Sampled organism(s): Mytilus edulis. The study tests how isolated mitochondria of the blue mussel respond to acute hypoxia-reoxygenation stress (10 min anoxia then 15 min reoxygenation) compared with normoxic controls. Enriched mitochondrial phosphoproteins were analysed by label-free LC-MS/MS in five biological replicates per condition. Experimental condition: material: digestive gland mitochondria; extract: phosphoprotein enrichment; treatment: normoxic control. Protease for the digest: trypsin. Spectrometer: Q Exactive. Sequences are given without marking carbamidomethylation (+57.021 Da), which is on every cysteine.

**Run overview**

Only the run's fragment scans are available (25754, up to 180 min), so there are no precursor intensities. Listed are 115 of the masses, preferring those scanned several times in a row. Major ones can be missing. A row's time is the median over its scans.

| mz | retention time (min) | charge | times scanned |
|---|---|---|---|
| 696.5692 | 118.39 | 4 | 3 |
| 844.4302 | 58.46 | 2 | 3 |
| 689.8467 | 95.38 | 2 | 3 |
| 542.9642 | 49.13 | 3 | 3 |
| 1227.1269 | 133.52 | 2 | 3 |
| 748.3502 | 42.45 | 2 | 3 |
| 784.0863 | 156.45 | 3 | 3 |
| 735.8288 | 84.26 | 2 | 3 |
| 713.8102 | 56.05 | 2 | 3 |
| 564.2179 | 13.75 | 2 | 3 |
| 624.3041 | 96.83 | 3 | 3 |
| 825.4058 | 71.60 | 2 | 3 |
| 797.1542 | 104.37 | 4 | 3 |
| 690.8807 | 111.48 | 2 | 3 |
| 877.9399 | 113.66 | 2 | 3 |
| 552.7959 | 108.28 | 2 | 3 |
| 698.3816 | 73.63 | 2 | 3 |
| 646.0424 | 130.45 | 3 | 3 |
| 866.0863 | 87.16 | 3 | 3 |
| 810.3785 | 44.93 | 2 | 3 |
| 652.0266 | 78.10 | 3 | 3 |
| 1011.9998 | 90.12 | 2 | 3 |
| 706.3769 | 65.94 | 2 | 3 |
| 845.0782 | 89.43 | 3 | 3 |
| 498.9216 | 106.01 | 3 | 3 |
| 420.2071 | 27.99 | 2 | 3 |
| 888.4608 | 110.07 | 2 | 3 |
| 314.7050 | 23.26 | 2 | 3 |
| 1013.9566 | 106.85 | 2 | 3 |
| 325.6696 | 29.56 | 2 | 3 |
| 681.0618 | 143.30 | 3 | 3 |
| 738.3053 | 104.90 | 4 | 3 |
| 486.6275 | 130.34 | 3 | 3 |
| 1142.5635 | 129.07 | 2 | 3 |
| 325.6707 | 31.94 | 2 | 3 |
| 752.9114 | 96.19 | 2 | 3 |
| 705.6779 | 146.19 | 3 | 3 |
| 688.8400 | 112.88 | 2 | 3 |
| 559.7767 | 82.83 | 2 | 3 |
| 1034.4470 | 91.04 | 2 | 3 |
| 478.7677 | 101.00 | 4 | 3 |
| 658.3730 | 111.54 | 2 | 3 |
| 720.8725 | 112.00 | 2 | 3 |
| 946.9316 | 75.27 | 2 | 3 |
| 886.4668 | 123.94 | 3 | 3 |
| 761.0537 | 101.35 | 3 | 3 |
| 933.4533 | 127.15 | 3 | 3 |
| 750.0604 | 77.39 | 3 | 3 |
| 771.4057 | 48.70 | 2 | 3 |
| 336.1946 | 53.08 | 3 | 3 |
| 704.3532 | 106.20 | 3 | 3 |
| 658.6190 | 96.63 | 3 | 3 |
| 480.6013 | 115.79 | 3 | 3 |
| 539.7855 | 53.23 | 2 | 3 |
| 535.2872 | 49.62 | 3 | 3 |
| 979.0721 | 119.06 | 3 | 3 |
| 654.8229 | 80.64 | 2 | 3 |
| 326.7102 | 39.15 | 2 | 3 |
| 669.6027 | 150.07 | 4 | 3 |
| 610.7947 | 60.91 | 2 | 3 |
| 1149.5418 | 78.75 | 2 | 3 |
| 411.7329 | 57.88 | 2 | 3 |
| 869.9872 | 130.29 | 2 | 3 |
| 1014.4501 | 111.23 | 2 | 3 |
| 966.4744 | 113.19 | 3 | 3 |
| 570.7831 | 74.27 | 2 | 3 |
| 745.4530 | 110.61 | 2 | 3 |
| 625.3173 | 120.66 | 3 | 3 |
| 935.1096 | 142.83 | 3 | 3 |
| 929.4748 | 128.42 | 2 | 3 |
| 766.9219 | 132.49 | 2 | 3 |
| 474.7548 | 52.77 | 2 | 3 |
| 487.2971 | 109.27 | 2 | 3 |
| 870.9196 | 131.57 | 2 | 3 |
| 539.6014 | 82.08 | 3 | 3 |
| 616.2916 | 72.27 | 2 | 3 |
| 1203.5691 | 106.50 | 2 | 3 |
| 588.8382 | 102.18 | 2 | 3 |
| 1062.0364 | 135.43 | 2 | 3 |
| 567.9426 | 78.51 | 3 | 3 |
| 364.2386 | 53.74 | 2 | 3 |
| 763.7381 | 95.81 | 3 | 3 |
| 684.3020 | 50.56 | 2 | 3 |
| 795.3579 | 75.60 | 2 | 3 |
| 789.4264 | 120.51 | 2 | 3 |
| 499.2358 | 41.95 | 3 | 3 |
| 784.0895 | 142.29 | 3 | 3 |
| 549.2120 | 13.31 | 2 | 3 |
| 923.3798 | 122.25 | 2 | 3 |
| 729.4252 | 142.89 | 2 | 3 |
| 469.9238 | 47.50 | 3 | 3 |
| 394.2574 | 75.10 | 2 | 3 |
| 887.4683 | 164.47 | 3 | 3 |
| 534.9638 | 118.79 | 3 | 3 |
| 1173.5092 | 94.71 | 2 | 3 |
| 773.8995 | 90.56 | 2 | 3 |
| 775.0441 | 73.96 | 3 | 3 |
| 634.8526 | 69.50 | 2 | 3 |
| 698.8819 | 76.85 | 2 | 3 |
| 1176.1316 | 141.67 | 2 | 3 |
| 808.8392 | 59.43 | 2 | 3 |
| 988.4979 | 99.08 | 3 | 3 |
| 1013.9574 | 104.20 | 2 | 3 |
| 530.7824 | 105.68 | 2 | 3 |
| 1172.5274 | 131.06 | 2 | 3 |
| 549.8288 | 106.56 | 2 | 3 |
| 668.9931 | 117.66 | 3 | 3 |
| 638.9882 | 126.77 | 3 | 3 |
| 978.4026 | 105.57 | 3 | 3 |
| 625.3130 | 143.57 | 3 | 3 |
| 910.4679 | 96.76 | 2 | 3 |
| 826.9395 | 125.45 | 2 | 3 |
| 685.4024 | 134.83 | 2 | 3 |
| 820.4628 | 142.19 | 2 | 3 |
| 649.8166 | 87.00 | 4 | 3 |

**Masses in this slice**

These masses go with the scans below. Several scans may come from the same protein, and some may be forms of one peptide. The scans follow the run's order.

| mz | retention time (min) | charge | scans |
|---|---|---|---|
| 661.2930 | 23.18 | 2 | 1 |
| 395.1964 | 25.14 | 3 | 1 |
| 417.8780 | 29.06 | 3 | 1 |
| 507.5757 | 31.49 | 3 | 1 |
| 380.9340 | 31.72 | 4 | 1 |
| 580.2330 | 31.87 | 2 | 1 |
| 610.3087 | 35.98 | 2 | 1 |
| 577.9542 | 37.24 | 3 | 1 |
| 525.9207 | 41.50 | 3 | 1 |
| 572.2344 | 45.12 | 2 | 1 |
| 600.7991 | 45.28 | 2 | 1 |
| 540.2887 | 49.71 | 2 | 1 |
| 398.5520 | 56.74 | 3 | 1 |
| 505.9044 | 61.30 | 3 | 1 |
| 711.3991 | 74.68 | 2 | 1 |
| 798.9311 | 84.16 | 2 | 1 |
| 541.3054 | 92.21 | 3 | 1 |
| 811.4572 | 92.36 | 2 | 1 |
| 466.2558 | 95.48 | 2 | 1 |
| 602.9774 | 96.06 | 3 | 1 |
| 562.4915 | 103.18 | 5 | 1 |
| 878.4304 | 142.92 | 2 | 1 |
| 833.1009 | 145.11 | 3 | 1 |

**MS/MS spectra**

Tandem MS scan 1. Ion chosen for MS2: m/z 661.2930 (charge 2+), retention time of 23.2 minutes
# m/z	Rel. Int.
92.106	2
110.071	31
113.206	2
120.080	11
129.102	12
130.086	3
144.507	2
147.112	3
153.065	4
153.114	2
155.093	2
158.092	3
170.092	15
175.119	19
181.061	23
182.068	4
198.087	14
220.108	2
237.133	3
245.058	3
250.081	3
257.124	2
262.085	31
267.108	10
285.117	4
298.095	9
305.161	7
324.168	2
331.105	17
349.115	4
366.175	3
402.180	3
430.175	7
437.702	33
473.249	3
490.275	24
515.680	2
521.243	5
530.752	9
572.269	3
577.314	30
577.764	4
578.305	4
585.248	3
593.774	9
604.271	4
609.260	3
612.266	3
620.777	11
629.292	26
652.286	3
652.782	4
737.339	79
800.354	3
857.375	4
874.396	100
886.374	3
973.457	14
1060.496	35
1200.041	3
Fragment annotation:
| m/z | ion |
|---|---|
| 110.071 | H immonium |
| 120.080 | F immonium |
| 158.092 | y1-NH3 |
| 175.119 | y1 |
| 198.087 | b2-CH4SO |
| 237.133 | VH internal |
| 245.058 | b2-NH3 |
| 262.085 | b2 |
| 285.117 | b3-CH4SO |
| 298.095 | HC internal |
| 305.161 | y2-NH3 |
| 324.168 | SVH internal |
| 331.105 | b3-H2O |
| 349.115 | b3 |
| 430.175 | b4-H2O |
| 437.702 | y7++ |
| 473.249 | y4-NH3 |
| 490.275 | y4 |
| 521.243 | b5-CH4SO |
| 530.752 | y9++ |
| 572.269 | y10-CH4SO++ |
| 577.314 | y5 |
| 585.248 | b5 |
| 604.271 | y10++ |
| 629.292 | precursor-CH4SO++ |
| 652.286 | precursor-H2O++ |
| 652.782 | precursor-NH3++ |
| 737.339 | y6 |
| 857.375 | y7-NH3 |
| 874.396 | y7 |
| 973.457 | y8 |
| 1060.496 | y9 |
Proposed sequence: NM[+15.9949]SVHCSPAFR 99%
Source protein: Small ribosomal subunit protein uS17 (MEDL_13170, A0A8S3QVD1)

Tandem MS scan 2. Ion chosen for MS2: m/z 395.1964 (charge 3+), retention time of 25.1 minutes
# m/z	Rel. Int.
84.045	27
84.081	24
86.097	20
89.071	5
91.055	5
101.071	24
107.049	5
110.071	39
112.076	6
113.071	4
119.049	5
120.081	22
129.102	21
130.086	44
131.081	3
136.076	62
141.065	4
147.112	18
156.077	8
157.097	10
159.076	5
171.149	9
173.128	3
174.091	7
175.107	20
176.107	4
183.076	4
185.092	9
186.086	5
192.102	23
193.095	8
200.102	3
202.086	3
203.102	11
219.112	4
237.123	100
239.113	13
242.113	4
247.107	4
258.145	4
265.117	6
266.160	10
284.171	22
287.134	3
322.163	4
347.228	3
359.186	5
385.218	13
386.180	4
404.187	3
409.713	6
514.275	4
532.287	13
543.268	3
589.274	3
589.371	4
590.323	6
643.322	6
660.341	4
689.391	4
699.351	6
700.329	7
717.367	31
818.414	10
Fragment annotation:
| m/z | ion |
|---|---|
| 84.045 | Q-NH3 immonium |
| 84.081 | K-NH3 immonium |
| 101.071 | Q immonium |
| 110.071 | H immonium |
| 120.081 | F immonium |
| 129.102 | y1-H2O |
| 130.086 | y1-NH3 |
| 131.081 | TG-CO internal |
| 136.076 | Y immonium |
| 141.065 | TG-H2O internal |
| 147.112 | y1 |
| 159.076 | TG internal |
| 175.107 | TT-CO internal |
| 185.092 | TT-H2O internal |
| 186.086 | GQ internal |
| 203.102 | TT internal |
| 237.123 | a2 |
| 239.113 | TH internal |
| 247.107 | b2-H2O |
| 265.117 | b2 |
| 266.160 | y2-H2O |
| 284.171 | y2 |
| 287.134 | TGQ internal |
| 322.163 | y5-NH3++ |
| 359.186 | y6++ |
| 385.218 | y3 |
| 386.180 | FTH internal |
| 409.713 | y7++ |
| 514.275 | y4-H2O |
| 532.287 | y4 |
| 643.322 | y5-NH3 |
| 660.341 | y5 |
| 699.351 | y6-H2O |
| 717.367 | y6 |
| 818.414 | y7 |
Proposed sequence: TYTTGQFTHK 99%
Source protein: Phosphatidylinositol transfer protein N-terminal domain-containing protein (MEDL_17288, A0A8S3R4W8)

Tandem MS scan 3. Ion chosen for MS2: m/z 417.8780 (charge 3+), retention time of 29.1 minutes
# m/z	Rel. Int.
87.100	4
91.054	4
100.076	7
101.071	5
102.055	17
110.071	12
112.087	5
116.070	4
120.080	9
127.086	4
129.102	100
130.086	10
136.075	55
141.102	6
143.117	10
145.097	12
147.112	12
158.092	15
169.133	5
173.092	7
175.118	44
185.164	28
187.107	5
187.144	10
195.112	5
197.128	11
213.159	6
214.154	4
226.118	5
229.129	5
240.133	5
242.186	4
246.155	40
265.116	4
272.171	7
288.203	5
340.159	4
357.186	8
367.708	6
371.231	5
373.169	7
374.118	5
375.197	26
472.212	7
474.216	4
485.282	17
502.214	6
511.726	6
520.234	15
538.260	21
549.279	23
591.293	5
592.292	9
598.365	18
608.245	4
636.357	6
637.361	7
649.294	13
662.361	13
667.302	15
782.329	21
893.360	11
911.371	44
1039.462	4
Fragment annotation:
| m/z | ion |
|---|---|
| 102.055 | E immonium |
| 112.087 | R-NH3 immonium |
| 136.075 | Y immonium |
| 158.092 | y1-NH3 |
| 175.118 | y1 |
| 185.164 | a2 |
| 213.159 | b2 |
| 229.129 | y2-NH3 |
| 242.186 | IK internal |
| 246.155 | y2 |
| 357.186 | y3-H2O |
| 373.169 | KED internal |
| 374.118 | EDE internal |
| 375.197 | y3 |
| 502.214 | KEDE internal |
| 511.726 | y8-NH3++ |
| 520.234 | y8++ |
| 538.260 | y4 |
| 649.294 | y5-H2O |
| 667.302 | y5 |
| 782.329 | y6 |
| 893.360 | y7-H2O |
| 911.371 | y7 |
| 1039.462 | y8 |
Proposed sequence: VIKEDEYEAR 99%
Source protein: Tyrosine-protein kinase (MEDL_67357, A0A8S3VDI7)

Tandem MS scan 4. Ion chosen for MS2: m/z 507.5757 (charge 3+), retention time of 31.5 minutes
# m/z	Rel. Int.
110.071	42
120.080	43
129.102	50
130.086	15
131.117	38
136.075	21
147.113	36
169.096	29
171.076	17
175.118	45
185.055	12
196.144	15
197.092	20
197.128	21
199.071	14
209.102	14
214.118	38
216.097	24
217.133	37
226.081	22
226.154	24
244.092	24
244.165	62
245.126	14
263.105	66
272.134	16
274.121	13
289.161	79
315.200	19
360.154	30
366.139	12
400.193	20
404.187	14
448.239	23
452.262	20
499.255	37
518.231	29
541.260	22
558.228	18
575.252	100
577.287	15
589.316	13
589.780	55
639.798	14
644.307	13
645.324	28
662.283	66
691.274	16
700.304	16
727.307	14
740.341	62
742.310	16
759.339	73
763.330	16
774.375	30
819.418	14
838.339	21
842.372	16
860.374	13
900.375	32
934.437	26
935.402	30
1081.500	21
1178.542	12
Fragment annotation:
| m/z | ion |
|---|---|
| 110.071 | H immonium |
| 120.080 | F immonium |
| 129.102 | y1-H2O |
| 130.086 | y1-NH3 |
| 147.113 | y1 |
| 197.092 | b2-NH3 |
| 214.118 | b2 |
| 226.154 | y2-H2O |
| 244.165 | y2 |
| 315.200 | y3 |
| 360.154 | PFD internal |
| 452.262 | y4 |
| 541.260 | y9++ |
| 589.316 | y5 |
| 589.780 | y10++ |
| 727.307 | PFDETH internal |
| 819.418 | y7 |
| 934.437 | y8 |
| 1081.500 | y9 |
| 1178.542 | y10 |
Proposed sequence: VNEPFDETHHAPK 99%
Source protein: Phosphatidylinositol transfer protein N-terminal domain-containing protein (MEDL_17288, A0A8S3R4W8)
Looks chimeric with: NERPFDTSGNDNR/3 at m/z 507.89, with y1 175.118, b2 244.092, y2 289.161, b3 400.193, y3 404.187, y4 518.231, y5 575.252, y6 662.283, b6 759.339, y7 763.330

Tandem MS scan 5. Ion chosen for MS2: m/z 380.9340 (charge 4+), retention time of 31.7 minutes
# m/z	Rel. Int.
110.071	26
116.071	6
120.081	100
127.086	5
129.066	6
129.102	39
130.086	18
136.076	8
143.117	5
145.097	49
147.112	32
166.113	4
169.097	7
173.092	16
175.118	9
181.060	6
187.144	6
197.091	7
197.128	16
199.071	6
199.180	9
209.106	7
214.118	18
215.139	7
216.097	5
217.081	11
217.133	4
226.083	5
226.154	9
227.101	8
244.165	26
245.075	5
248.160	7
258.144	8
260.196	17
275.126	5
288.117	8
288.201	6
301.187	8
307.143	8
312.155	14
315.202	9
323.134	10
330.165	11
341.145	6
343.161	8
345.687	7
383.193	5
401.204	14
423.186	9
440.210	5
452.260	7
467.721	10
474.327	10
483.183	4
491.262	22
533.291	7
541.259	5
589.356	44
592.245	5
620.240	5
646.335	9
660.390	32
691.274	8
The same neutral mass as scan 4, at another charge and at about the same time. Recurring here: scan 4's b2, y1, y2, y3, y4 and y9++.
Fragment annotation:
| m/z | ion |
|---|---|
| 110.071 | H immonium |
| 120.081 | F immonium |
| 129.102 | y1-H2O |
| 130.086 | y1-NH3 |
| 147.112 | y1 |
| 197.091 | b2-NH3 |
| 214.118 | b2 |
| 226.154 | y2-H2O |
| 244.165 | y2 |
| 315.202 | y3 |
| 323.134 | NEP-H2O internal |
| 341.145 | NEP internal |
| 343.161 | b3 |
| 345.687 | y6++ |
| 401.204 | y7-H2O++ |
| 423.186 | b4-NH3 |
| 440.210 | b4 |
| 452.260 | y4 |
| 467.721 | y8++ |
| 483.183 | DETH internal |
| 541.259 | y9++ |
Proposed sequence: VNEPFDETHHAPK 99%
Source protein: Phosphatidylinositol transfer protein N-terminal domain-containing protein (MEDL_17288, A0A8S3R4W8)

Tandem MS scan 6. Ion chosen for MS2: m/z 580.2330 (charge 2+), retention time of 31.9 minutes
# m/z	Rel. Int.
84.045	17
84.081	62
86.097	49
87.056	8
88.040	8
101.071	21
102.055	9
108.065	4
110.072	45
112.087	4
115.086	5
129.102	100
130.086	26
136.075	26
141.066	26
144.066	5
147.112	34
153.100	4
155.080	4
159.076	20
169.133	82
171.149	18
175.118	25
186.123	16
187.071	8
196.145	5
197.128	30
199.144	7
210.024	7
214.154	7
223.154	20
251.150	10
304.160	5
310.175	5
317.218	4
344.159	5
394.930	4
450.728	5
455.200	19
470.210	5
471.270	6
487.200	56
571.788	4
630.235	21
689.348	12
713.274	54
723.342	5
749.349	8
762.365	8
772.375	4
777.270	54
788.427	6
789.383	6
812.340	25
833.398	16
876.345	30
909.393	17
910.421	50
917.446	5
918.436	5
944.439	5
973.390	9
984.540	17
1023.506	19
Fragment annotation:
| m/z | ion |
|---|---|
| 84.081 | K-NH3 immonium |
| 88.040 | D immonium |
| 129.102 | y1-H2O |
| 130.086 | y1-NH3 |
| 136.075 | Y immonium |
| 147.112 | y1 |
| 159.076 | a2 |
| 187.071 | b2 |
| 310.175 | y2 |
| 455.200 | y7-CH4SO++ |
| 470.210 | y3 |
| 487.200 | y7++ |
| 630.235 | y4 |
| 713.274 | y5-CH4SO |
| 777.270 | y5 |
| 812.340 | y6-CH4SO |
| 876.345 | y6 |
| 909.393 | y7-CH4SO |
| 973.390 | y7 |
Proposed sequence: ADPVM[+15.9949]CCYK 99%
Source protein: Phosphatidylinositol transfer protein N-terminal domain-containing protein (MEDL_17288, A0A8S3R4W8)

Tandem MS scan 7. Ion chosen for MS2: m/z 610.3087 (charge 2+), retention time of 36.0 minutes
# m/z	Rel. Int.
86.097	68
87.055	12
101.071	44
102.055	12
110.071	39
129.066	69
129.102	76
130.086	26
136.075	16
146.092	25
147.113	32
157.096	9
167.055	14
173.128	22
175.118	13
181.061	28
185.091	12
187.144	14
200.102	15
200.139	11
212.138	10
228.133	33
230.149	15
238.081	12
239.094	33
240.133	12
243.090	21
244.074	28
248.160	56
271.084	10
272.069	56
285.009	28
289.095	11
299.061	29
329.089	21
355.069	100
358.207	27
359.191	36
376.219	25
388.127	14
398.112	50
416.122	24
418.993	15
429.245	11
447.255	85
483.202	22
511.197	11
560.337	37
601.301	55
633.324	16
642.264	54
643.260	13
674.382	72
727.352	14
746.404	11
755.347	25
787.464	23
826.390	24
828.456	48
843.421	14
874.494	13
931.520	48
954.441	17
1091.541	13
Fragment annotation:
| m/z | ion |
|---|---|
| 86.097 | L/I immonium |
| 87.055 | N immonium |
| 157.096 | a2 |
| 175.118 | y1 |
| 185.091 | b2 |
| 601.301 | precursor-NH3++ |
| 633.324 | y6 |
| 746.404 | y7 |
Proposed sequence: SPNSSISSGLNR picked at isotope +1 50% / something unlisted 50%
Source protein: RAPGEF1 (MEDL_10013, A0A8S3QKS1), if the peptide is right

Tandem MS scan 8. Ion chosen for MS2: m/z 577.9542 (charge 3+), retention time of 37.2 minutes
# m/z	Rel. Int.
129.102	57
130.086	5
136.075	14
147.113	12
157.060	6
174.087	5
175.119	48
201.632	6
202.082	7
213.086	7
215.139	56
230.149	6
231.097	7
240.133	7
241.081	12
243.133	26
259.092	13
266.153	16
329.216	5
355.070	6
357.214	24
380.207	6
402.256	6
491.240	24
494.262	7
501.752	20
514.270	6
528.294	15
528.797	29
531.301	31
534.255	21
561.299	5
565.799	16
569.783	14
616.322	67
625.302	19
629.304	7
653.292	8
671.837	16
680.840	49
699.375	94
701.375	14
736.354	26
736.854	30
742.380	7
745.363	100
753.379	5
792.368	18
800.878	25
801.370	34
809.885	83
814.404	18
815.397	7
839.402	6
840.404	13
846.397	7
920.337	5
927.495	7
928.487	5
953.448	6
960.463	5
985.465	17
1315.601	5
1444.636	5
Fragment annotation:
| m/z | ion |
|---|---|
| 175.119 | y1 |
| 201.632 | y3++ |
| 213.086 | ET-H2O internal |
| 215.139 | a2 |
| 230.149 | TK internal |
| 231.097 | ET internal |
| 241.081 | EE-H2O internal |
| 243.133 | b2 |
| 259.092 | EE internal |
| 266.153 | y4++ |
| 380.207 | y6++ |
| 402.256 | y3 |
| 501.752 | y8++ |
| 514.270 | y4-NH3 |
| 531.301 | y4 |
| 565.799 | y9++ |
| 616.322 | y10++ |
| 629.304 | y5-NH3 |
| 671.837 | y11-H2O++ |
| 680.840 | y11++ |
| 736.354 | y12-H2O++ |
| 736.854 | y12-NH3++ |
| 742.380 | y6-NH3 |
| 745.363 | y12++ |
| 800.878 | y13-H2O++ |
| 801.370 | y13-NH3++ |
| 809.885 | y13++ |
| 985.465 | y8-NH3 |
Proposed sequence: IEEETKNELDEARR 99%
Source protein: Phosphatidylinositol transfer protein N-terminal domain-containing protein (MEDL_17288, A0A8S3R4W8)

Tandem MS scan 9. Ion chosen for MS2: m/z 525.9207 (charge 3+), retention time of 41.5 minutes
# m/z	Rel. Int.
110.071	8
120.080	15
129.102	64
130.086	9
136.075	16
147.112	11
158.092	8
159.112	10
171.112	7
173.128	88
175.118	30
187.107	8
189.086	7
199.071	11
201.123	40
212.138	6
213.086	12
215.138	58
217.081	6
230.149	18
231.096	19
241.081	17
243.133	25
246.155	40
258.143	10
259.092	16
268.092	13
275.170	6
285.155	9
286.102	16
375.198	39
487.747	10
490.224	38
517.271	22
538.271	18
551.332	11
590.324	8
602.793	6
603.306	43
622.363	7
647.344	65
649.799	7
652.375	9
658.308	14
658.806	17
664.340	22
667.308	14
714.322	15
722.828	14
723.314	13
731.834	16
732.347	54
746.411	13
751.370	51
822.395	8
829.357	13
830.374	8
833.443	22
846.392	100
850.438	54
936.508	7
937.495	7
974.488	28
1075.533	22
Relative to scan 8, this peptide measures about 156.10 Da lighter. The peaks in common include scan 8's b2 and y1. Shifted by that mass, divided by the ion's charge: scan 8's y3 to 246.155 (y2 here), y4 to 375.198 (y3 here), y9++ to 487.747 (y8++ here), y10++ to 538.271 (y9++ here), y11++ to 602.793 (y10++ here).
Fragment annotation:
| m/z | ion |
|---|---|
| 158.092 | y1-NH3 |
| 175.118 | y1 |
| 212.138 | TK-H2O internal |
| 213.086 | ET-H2O internal |
| 215.138 | a2 |
| 230.149 | TK internal |
| 231.096 | ET internal |
| 241.081 | EE-H2O internal |
| 243.133 | b2 |
| 246.155 | y2 |
| 259.092 | EE internal |
| 375.198 | y3 |
| 487.747 | y8++ |
| 490.224 | y4 |
| 538.271 | y9++ |
| 602.793 | y10++ |
| 603.306 | y5 |
| 658.308 | y11-H2O++ |
| 658.806 | y11-NH3++ |
| 667.308 | y11++ |
| 722.828 | y12-H2O++ |
| 723.314 | y12-NH3++ |
| 731.834 | y12++ |
| 732.347 | y6 |
| 846.392 | y7 |
| 974.488 | y8 |
| 1075.533 | y9 |
Proposed sequence: IEEETKNELDEAR 99%
Source protein: Phosphatidylinositol transfer protein N-terminal domain-containing protein (MEDL_17288, A0A8S3R4W8)

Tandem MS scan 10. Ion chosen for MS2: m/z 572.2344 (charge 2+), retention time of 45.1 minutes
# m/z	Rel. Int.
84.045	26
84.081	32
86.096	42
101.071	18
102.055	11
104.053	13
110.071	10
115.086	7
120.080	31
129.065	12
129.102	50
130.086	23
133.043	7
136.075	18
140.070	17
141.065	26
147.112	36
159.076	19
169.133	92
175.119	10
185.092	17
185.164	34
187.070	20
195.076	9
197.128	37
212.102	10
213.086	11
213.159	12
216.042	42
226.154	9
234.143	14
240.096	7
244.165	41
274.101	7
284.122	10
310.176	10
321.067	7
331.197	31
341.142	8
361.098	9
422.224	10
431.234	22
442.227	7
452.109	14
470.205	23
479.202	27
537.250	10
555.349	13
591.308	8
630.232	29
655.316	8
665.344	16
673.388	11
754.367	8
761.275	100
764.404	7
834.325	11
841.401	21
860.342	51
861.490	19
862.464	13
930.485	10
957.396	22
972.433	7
Relative to scan 6, this peptide measures about 16.00 Da lighter. Shared peaks include scan 6's b2, y1, y2, y3 and y4. Shifted by that mass, divided by the ion's charge: that scan's y5 to 761.275, y6 to 860.342, y7 to 957.396, y7++ to 479.202.
Fragment annotation:
| m/z | ion |
|---|---|
| 84.081 | K-NH3 immonium |
| 104.053 | M immonium |
| 129.102 | y1-H2O |
| 130.086 | y1-NH3 |
| 133.043 | C(cam) immonium |
| 136.075 | Y immonium |
| 147.112 | y1 |
| 159.076 | a2 |
| 187.070 | b2 |
| 284.122 | b3 |
| 310.176 | y2 |
| 452.109 | MCC internal |
| 470.205 | y3 |
| 479.202 | y7++ |
| 630.232 | y4 |
| 761.275 | y5 |
| 860.342 | y6 |
| 957.396 | y7 |
Proposed sequence: ADPVMCCYK 99%
Source protein: Phosphatidylinositol transfer protein N-terminal domain-containing protein (MEDL_17288, A0A8S3R4W8)

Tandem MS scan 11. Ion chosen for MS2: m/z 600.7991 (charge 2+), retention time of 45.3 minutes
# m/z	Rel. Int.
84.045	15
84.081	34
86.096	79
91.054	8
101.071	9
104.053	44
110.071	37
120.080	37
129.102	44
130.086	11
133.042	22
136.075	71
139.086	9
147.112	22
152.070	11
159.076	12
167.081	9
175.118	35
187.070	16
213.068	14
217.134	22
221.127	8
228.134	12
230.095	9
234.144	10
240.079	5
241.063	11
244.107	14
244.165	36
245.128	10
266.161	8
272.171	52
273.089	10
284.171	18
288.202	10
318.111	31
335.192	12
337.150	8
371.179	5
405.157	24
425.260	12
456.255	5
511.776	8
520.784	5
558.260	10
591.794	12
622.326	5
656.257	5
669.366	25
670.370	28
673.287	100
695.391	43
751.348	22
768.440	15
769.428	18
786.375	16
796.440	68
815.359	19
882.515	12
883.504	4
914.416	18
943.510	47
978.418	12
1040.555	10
Fragment annotation:
| m/z | ion |
|---|---|
| 86.096 | L/I immonium |
| 110.071 | H immonium |
| 120.080 | F immonium |
| 133.042 | a1 |
| 175.118 | y1 |
| 230.095 | a2 |
| 240.079 | b2-H2O |
| 288.202 | y2 |
| 405.157 | b3 |
| 425.260 | y3 |
| 511.776 | y9-H2O++ |
| 520.784 | y9++ |
| 591.794 | precursor-H2O++ |
| 695.391 | y6 |
| 796.440 | y7 |
| 943.510 | y8 |
| 1040.555 | y9 |
Proposed sequence: CPFTGNVHIR 99%
Source protein: Small ribosomal subunit protein uS17 (MEDL_13170, A0A8S3QVD1)

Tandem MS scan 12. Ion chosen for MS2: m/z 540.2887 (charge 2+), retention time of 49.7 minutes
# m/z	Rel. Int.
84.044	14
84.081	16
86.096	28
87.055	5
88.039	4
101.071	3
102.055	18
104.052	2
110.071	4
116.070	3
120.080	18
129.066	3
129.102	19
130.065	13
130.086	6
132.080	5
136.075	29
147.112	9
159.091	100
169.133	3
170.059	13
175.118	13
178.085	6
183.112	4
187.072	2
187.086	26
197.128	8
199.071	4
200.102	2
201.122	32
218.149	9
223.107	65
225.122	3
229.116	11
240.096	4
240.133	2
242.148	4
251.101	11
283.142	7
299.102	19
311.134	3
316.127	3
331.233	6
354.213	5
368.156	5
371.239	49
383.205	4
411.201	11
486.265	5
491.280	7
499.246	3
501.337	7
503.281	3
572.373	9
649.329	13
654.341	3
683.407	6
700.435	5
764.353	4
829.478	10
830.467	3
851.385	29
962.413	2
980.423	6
Fragment annotation:
| m/z | ion |
|---|---|
| 84.044 | E-H2O immonium |
| 84.081 | K-NH3 immonium |
| 86.096 | L/I immonium |
| 101.071 | Q immonium |
| 102.055 | E immonium |
| 129.102 | y1-H2O |
| 130.086 | y1-NH3 |
| 136.075 | Y immonium |
| 147.112 | y1 |
| 201.122 | y2-NH3 |
| 218.149 | y2 |
| 223.107 | a2 |
| 242.148 | AGL internal |
| 251.101 | b2 |
| 331.233 | y3 |
| 501.337 | y5 |
| 572.373 | y6 |
| 683.407 | y7-NH3 |
| 700.435 | y7 |
| 829.478 | y8 |
Proposed sequence: SYEQAGLIAK 99%
Source protein: Gamma-soluble NSF attachment protein (MEDL_6358, A0A8S3QAW8)

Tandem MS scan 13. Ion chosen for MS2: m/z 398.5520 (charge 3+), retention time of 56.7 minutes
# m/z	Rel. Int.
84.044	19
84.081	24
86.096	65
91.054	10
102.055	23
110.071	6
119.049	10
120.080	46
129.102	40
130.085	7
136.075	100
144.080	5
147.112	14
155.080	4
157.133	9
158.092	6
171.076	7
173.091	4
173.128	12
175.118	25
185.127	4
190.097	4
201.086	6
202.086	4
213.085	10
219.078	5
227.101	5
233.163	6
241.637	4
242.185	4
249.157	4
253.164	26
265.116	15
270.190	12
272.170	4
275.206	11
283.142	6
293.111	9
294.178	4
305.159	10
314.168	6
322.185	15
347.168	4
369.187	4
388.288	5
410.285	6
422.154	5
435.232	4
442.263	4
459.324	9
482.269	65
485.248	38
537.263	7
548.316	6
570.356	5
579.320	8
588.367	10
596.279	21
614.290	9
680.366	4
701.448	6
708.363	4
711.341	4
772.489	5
Fragment annotation:
| m/z | ion |
|---|---|
| 84.044 | E-H2O immonium |
| 84.081 | K-NH3 immonium |
| 86.096 | L/I immonium |
| 102.055 | E immonium |
| 129.102 | y1-H2O |
| 130.085 | y1-NH3 |
| 136.075 | Y immonium |
| 147.112 | y1 |
| 265.116 | a2 |
| 275.206 | y2 |
| 293.111 | b2 |
| 314.168 | EAL internal |
| 388.288 | y3 |
| 422.154 | b3 |
| 442.263 | y8-H2O++ |
| 459.324 | y4 |
| 570.356 | y5-H2O |
| 588.367 | y5 |
| 701.448 | y6 |
| 772.489 | y7 |
Proposed sequence: YEEALEALKK 99%
Source protein: Gamma-soluble NSF attachment protein (MEDL_6358, A0A8S3QAW8)

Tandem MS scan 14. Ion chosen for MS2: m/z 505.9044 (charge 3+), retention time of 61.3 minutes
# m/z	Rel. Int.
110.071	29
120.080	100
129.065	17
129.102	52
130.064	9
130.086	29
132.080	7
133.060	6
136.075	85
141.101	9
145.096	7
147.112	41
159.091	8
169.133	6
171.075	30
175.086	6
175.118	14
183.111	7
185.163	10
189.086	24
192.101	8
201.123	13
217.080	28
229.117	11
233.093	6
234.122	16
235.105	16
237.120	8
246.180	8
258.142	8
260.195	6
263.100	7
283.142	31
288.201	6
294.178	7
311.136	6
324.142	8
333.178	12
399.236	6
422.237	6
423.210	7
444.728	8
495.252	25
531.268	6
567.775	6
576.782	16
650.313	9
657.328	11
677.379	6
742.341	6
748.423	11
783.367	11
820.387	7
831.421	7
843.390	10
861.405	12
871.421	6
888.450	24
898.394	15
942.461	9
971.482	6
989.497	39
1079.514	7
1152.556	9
Fragment annotation:
| m/z | ion |
|---|---|
| 120.080 | F immonium |
| 129.102 | y1-H2O |
| 130.086 | y1-NH3 |
| 136.075 | Y immonium |
| 147.112 | y1 |
| 189.086 | a2 |
| 217.080 | b2 |
| 235.105 | DF-CO internal |
| 258.142 | y2-H2O |
| 263.100 | DF internal |
| 283.142 | FY-CO internal |
| 311.136 | FY internal |
| 333.178 | y3 |
| 444.728 | y9++ |
| 495.252 | y10++ |
| 567.775 | y11-H2O++ |
| 576.782 | y11++ |
| 650.313 | y12++ |
| 831.421 | y8 |
| 871.421 | y9-NH3 |
| 888.450 | y9 |
| 971.482 | y10-H2O |
| 989.497 | y10 |
| 1152.556 | y11 |
Proposed sequence: TDFYTGGLRGDGEK 99%
Source protein: Nuclear migration protein nudC (MEDL_232, A0A8S3PMK0)

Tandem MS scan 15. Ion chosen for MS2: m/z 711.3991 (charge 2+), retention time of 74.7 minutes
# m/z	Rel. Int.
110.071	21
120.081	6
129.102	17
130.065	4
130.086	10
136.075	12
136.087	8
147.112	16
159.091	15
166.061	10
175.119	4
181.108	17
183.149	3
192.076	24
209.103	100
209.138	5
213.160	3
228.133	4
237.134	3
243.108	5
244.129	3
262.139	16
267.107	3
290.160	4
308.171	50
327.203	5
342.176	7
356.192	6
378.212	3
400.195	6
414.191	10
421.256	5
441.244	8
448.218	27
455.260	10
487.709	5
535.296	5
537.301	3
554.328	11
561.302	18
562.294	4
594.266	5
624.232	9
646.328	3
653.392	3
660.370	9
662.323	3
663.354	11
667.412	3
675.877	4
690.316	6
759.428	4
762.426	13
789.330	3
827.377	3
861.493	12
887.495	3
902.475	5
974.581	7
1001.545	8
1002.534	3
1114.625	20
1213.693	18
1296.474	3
Fragment annotation:
| m/z | ion |
|---|---|
| 129.102 | y1-H2O |
| 130.086 | y1-NH3 |
| 136.075 | Y immonium |
| 147.112 | y1 |
| 448.218 | b4 |
| 561.302 | b5 |
| 660.370 | b6 |
| 762.426 | y6 |
| 861.493 | y7 |
| 902.475 | b8 |
| 974.581 | y8 |
Proposed sequence: KMTSLVQNIPYK 90%
Source protein: Mutator-like transposase domain-containing protein (MEDL_23214, A0A8S3RQF0)

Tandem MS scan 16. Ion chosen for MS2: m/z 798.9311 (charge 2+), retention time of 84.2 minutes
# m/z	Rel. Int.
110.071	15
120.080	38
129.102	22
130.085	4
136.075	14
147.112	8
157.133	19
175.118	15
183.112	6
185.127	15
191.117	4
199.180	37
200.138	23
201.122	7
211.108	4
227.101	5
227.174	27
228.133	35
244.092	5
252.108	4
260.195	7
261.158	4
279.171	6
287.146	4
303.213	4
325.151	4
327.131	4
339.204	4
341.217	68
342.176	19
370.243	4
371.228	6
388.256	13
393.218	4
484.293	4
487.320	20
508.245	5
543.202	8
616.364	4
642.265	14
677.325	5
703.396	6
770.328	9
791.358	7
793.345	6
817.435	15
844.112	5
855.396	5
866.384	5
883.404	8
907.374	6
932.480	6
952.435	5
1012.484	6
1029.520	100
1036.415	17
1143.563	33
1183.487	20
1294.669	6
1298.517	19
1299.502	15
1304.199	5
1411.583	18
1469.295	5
Fragment annotation:
| m/z | ion |
|---|---|
| 129.102 | y1-H2O |
| 130.085 | y1-NH3 |
| 147.112 | y1 |
| 199.180 | a2 |
| 200.138 | IN-CO internal |
| 227.174 | b2 |
| 228.133 | IN internal |
| 260.195 | y2 |
| 327.131 | NPD internal |
| 341.217 | b3 |
| 342.176 | NLN internal |
| 370.243 | y3-H2O |
| 371.228 | y3-NH3 |
| 388.256 | y3 |
| 487.320 | y4 |
| 543.202 | PDNSE internal |
| 616.364 | y5 |
| 677.325 | y12-NH3++ |
| 703.396 | y6 |
| 817.435 | y7 |
| 1012.484 | y9-NH3 |
| 1029.520 | y9 |
| 1143.563 | y10 |
Proposed sequence: LINLNPDNSEVQIK 99%
Source protein: DDRGK domain-containing protein 1 (MEDL_63397, A0A8S3VA47)

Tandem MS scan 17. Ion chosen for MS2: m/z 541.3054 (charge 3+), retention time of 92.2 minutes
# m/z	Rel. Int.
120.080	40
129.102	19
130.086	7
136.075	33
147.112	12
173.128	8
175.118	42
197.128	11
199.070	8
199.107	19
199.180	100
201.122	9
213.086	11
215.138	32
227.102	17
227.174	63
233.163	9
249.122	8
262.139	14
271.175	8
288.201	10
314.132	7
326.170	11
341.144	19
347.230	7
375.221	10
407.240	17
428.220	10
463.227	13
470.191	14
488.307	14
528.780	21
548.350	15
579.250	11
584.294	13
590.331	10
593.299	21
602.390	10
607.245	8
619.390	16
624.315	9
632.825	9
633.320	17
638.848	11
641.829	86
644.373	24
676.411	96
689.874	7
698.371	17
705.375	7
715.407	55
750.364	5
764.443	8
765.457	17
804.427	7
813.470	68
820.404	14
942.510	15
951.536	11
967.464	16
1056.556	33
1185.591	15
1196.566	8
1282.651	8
Fragment annotation:
| m/z | ion |
|---|---|
| 120.080 | F immonium |
| 175.118 | y1 |
| 199.107 | PE-CO internal |
| 199.180 | a2 |
| 227.102 | PE internal |
| 227.174 | b2 |
| 271.175 | y2-NH3 |
| 288.201 | y2 |
| 341.144 | PEN internal |
| 407.240 | y7++ |
| 428.220 | y11+++ |
| 528.780 | y9++ |
| 548.350 | y4 |
| 584.294 | y10-H2O++ |
| 593.299 | y10++ |
| 607.245 | PENEH internal |
| 619.390 | y5 |
| 632.825 | y11-H2O++ |
| 633.320 | y11-NH3++ |
| 641.829 | y11++ |
| 676.411 | y6 |
| 698.371 | y12++ |
| 813.470 | y7 |
| 942.510 | y8 |
| 1056.556 | y9 |
| 1185.591 | y10 |
| 1282.651 | y11 |
Proposed sequence: LLLPENEHGAFLIR 99%
Source protein: Tyrosine-protein kinase (MEDL_67357, A0A8S3VDI7)

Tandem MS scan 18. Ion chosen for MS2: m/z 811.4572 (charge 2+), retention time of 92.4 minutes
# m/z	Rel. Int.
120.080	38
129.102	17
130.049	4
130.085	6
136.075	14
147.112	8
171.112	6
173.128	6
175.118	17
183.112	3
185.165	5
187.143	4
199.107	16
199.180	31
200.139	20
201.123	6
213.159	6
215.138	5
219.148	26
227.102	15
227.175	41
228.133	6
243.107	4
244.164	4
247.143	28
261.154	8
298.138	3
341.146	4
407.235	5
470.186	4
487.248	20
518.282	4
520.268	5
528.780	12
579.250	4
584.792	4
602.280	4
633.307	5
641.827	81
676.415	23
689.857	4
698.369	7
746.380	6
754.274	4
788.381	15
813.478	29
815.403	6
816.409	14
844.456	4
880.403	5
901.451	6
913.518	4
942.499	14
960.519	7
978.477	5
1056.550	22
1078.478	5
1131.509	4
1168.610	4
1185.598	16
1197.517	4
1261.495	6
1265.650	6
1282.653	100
Same neutral mass as scan 17, at another charge and at about the same time. Shared peaks include that scan's y7++, y8, y9, y9++, y10, y11, y11++ and y12++.
Fragment annotation:
| m/z | ion |
|---|---|
| 120.080 | F immonium |
| 175.118 | y1 |
| 199.107 | PE-CO internal |
| 199.180 | a2 |
| 227.102 | PE internal |
| 227.175 | b2 |
| 341.146 | PEN internal |
| 407.235 | y7++ |
| 470.186 | PENE internal |
| 520.268 | y9-NH3++ |
| 528.780 | y9++ |
| 584.792 | y10-NH3++ |
| 633.307 | y11-NH3++ |
| 641.827 | y11++ |
| 676.415 | y6 |
| 689.857 | y12-NH3++ |
| 698.369 | y12++ |
| 813.478 | y7 |
| 942.499 | y8 |
| 1056.550 | y9 |
| 1185.598 | y10 |
| 1282.653 | y11 |
Proposed sequence: LLLPENEHGAFLIR 99%
Source protein: Tyrosine-protein kinase (MEDL_67357, A0A8S3VDI7)

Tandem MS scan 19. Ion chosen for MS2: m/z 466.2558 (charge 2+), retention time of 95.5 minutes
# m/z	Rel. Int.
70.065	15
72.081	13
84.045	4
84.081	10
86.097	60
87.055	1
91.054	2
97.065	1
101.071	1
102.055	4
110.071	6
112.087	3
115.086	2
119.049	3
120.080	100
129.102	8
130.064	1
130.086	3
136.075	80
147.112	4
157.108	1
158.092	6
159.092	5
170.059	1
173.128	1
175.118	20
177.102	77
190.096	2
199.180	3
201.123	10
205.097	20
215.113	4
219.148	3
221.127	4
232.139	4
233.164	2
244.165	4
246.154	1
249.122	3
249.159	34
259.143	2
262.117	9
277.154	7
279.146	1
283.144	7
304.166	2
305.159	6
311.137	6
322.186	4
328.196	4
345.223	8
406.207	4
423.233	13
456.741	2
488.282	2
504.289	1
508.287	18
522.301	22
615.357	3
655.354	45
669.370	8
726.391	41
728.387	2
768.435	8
Fragment annotation:
| m/z | ion |
|---|---|
| 86.097 | L/I immonium |
| 112.087 | R-NH3 immonium |
| 120.080 | F immonium |
| 136.075 | Y immonium |
| 157.108 | y1-H2O |
| 158.092 | y1-NH3 |
| 175.118 | y1 |
| 215.113 | y2-NH3 |
| 232.139 | y2 |
| 249.159 | a2 |
| 259.143 | b2-H2O |
| 277.154 | b2 |
| 283.144 | FY-CO internal |
| 311.137 | FY internal |
| 328.196 | y3-NH3 |
| 345.223 | y3 |
| 406.207 | b3-H2O |
| 508.287 | y4 |
| 655.354 | y5 |
| 768.435 | y6 |
Proposed sequence: YLFYLGR 99%
Source protein: PSMD3 (MEDL_17402, A0A8S3R5F4)

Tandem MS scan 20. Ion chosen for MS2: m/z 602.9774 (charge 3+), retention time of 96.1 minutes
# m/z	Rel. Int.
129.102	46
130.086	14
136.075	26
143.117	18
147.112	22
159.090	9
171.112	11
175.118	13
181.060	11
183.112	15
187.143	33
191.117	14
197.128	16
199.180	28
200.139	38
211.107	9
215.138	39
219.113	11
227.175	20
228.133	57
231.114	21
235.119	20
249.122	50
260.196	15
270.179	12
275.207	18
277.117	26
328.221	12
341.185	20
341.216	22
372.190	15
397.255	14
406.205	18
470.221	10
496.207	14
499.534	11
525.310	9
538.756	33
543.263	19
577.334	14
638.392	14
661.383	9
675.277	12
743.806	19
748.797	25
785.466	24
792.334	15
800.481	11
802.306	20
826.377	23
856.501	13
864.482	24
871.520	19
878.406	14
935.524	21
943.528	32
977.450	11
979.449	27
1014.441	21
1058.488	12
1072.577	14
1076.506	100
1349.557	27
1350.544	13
Fragment annotation:
| m/z | ion |
|---|---|
| 129.102 | y1-H2O |
| 130.086 | y1-NH3 |
| 147.112 | y1 |
| 249.122 | a2 |
| 275.207 | y2 |
| 277.117 | b2 |
| 341.216 | ILN internal |
| 372.190 | b3-H2O |
| 538.756 | y9++ |
| 878.406 | y7 |
| 979.449 | y8 |
| 1058.488 | y9-H2O |
| 1076.506 | y9 |
Proposed sequence: EFILNIPTEEETDKK picked at isotope +1 90%
Source protein: Methyltransferase-like protein 17, mitochondrial (MEDL_7524, A0A8S3QBD3)

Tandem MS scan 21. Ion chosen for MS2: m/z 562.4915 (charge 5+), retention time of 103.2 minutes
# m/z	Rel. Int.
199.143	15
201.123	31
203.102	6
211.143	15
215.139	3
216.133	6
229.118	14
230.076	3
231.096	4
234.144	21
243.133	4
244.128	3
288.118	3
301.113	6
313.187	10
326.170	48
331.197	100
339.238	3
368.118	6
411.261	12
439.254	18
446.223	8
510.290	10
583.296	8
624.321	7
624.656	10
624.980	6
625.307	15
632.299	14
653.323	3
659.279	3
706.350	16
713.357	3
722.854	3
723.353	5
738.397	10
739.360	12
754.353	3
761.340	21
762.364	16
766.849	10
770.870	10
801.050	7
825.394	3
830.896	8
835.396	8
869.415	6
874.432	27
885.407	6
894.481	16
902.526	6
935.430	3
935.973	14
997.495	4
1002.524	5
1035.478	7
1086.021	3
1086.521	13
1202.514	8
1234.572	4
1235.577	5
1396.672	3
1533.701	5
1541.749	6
Fragment annotation:
| m/z | ion |
|---|---|
| 199.143 | b2 |
| 201.123 | ID-CO internal |
| 211.143 | PI internal |
| 215.139 | LE-CO internal |
| 216.133 | y2-H2O |
| 229.118 | ID internal |
| 230.076 | ND internal |
| 234.144 | y2 |
| 243.133 | LE internal |
| 301.113 | AND internal |
| 313.187 | y3-H2O |
| 326.170 | PID internal |
| 331.197 | y3 |
| 339.238 | PIK internal |
| 368.118 | HDD internal |
| 439.254 | PIDI internal |
| 446.223 | y4 |
| 510.290 | PIDIA internal |
| 583.296 | y9++ |
| 624.321 | y15+++ |
| 624.656 | y15+++ M+1 |
| 632.299 | y5 |
| 706.350 | PIKHDD internal |
| 761.340 | y6 |
| 766.849 | y12++ |
| 830.896 | y13++ |
| 874.432 | y7 |
| 935.973 | y15++ |
| 1002.524 | y8 |
| 1086.021 | y18++ |
| 1086.521 | y18++ M+1 |
Proposed sequence: VVPIDIANDPIKHDDYKLEWDPSK picked at isotope +1 95%
Source protein: Phosphatidylinositol transfer protein N-terminal domain-containing protein (MEDL_17288, A0A8S3R4W8)

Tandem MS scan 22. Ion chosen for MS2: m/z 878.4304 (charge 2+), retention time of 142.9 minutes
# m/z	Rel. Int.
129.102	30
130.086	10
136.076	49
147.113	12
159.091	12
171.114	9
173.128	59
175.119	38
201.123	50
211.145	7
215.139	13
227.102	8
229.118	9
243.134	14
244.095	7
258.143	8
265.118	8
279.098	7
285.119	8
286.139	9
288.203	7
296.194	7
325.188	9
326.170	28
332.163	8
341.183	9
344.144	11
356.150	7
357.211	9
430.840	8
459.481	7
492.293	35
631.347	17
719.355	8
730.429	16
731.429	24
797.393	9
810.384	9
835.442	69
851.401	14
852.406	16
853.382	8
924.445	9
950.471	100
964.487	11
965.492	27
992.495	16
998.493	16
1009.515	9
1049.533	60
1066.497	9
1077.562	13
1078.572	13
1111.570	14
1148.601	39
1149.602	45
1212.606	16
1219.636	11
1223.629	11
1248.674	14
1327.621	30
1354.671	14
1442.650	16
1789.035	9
Fragment annotation:
| m/z | ion |
|---|---|
| 136.076 | Y immonium |
| 173.128 | a2 |
| 175.119 | y1 |
| 201.123 | b2 |
| 229.118 | LD internal |
| 279.098 | DY internal |
| 288.203 | y2 |
| 296.194 | b3-H2O |
| 344.144 | LDD internal |
| 631.347 | y6 |
| 835.442 | y8 |
| 950.471 | y9 |
| 1049.533 | y10 |
| 1212.606 | y11 |
| 1327.621 | y12 |
| 1442.650 | y13 |
Proposed sequence: SLLDDYVDGFSANAIR 99%
Source protein: Argininosuccinate synthase (MEDL_19798, A0A8S3REV9)

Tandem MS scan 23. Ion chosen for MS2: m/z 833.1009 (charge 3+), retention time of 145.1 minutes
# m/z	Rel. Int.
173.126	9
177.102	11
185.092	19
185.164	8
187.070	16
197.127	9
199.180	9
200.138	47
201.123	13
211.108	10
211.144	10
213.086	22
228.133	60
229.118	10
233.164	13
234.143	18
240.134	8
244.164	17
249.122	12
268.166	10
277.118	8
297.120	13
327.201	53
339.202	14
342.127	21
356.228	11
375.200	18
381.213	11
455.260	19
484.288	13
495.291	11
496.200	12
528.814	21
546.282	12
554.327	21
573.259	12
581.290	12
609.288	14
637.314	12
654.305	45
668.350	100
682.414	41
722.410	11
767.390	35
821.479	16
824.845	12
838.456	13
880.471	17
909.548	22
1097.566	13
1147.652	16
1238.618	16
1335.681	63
Fragment annotation:
| m/z | ion |
|---|---|
| 185.092 | PD-CO internal |
| 197.127 | VP internal |
| 200.138 | a2 |
| 211.108 | b2-NH3 |
| 211.144 | LP internal |
| 213.086 | PD internal |
| 228.133 | b2 |
| 234.143 | y2 |
| 268.166 | PGL internal |
| 327.201 | b3 |
| 342.127 | PDE internal |
| 375.200 | y7-H2O++ |
| 381.213 | y3 |
| 455.260 | b4 |
| 554.327 | b5 |
| 609.288 | PGLPDE internal |
| 654.305 | y6 |
| 668.350 | y12++ |
| 767.390 | y7 |
| 821.479 | b8 |
| 880.471 | y8 |
| 1238.618 | y11 |
| 1335.681 | y12 |
Proposed sequence: NLVQVPGLPDEPPNFLIASDFSK 99%
Source protein: HIP1 (MEDL_4598, A0A8S3Q318)

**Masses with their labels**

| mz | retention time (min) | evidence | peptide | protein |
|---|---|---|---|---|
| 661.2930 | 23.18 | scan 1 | NM[+15.9949]SVHCSPAFR | Small ribosomal subunit protein uS17 (A0A8S3QVD1) |
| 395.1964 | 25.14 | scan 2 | TYTTGQFTHK | Phosphatidylinositol transfer protein N-terminal domain-containing protein (A0A8S3R4W8) |
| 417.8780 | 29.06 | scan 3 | VIKEDEYEAR | Tyrosine-protein kinase (A0A8S3VDI7) |
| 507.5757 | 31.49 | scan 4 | VNEPFDETHHAPK | Phosphatidylinositol transfer protein N-terminal domain-containing protein (A0A8S3R4W8) |
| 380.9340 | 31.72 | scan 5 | VNEPFDETHHAPK | Phosphatidylinositol transfer protein N-terminal domain-containing protein (A0A8S3R4W8) |
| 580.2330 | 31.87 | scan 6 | ADPVM[+15.9949]CCYK | Phosphatidylinositol transfer protein N-terminal domain-containing protein (A0A8S3R4W8) |
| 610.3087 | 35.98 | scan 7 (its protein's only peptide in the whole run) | SPNSSISSGLNR picked at isotope +1 (uncertain) | RAPGEF1 (A0A8S3QKS1), if the peptide is right (rests on one peptide) |
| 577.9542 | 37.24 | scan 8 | IEEETKNELDEARR | Phosphatidylinositol transfer protein N-terminal domain-containing protein (A0A8S3R4W8) |
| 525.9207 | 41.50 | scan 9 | IEEETKNELDEAR | Phosphatidylinositol transfer protein N-terminal domain-containing protein (A0A8S3R4W8) |
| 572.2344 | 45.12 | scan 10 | ADPVMCCYK | Phosphatidylinositol transfer protein N-terminal domain-containing protein (A0A8S3R4W8) |
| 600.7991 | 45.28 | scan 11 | CPFTGNVHIR | Small ribosomal subunit protein uS17 (A0A8S3QVD1) |
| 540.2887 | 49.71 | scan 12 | SYEQAGLIAK | Gamma-soluble NSF attachment protein (A0A8S3QAW8) |
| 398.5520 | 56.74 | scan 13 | YEEALEALKK | Gamma-soluble NSF attachment protein (A0A8S3QAW8) |
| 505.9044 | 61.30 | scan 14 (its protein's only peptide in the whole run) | TDFYTGGLRGDGEK | Nuclear migration protein nudC (A0A8S3PMK0) (rests on one peptide) |
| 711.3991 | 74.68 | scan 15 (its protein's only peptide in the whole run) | KMTSLVQNIPYK | Mutator-like transposase domain-containing protein (A0A8S3RQF0) (rests on one peptide) |
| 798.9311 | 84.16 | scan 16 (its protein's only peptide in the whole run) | LINLNPDNSEVQIK | DDRGK domain-containing protein 1 (A0A8S3VA47) (rests on one peptide) |
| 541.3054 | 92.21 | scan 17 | LLLPENEHGAFLIR | Tyrosine-protein kinase (A0A8S3VDI7) |
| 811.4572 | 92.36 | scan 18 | LLLPENEHGAFLIR | Tyrosine-protein kinase (A0A8S3VDI7) |
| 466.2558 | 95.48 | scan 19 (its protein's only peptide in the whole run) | YLFYLGR | PSMD3 (A0A8S3R5F4) (rests on one peptide) |
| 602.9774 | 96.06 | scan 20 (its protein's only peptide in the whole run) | EFILNIPTEEETDKK picked at isotope +1 | Methyltransferase-like protein 17, mitochondrial (A0A8S3QBD3) (rests on one peptide) |
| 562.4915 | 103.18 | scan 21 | VVPIDIANDPIKHDDYKLEWDPSK picked at isotope +1 | Phosphatidylinositol transfer protein N-terminal domain-containing protein (A0A8S3R4W8) |
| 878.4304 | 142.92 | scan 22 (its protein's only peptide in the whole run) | SLLDDYVDGFSANAIR | Argininosuccinate synthase (A0A8S3REV9) (rests on one peptide) |
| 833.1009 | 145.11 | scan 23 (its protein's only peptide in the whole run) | NLVQVPGLPDEPPNFLIASDFSK | HIP1 (A0A8S3Q318) (rests on one peptide) |

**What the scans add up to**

- Scans 1 and 11: 2 peptides of Small ribosomal subunit protein uS17 (MEDL_13170, A0A8S3QVD1). These scans cover residues 55-64 and 103-113 of its 202 residues.
- Scans 2, 4, 5, 6, 8, 9, 10 and 21: 6 peptides of Phosphatidylinositol transfer protein N-terminal domain-containing protein (MEDL_17288, A0A8S3R4W8). These scans cover residues 48-60, 69-78, 157-180, 199-207 and 259-272 of its 286 residues.
- Scans 3, 17 and 18: 2 peptides of Tyrosine-protein kinase (MEDL_67357, A0A8S3VDI7). These scans cover residues 152-165 and 399-408 of its 523 residues.
- Scans 12 and 13: 2 peptides of Gamma-soluble NSF attachment protein (MEDL_6358, A0A8S3QAW8). These scans cover residues 106-115 and 199-208 of its 340 residues.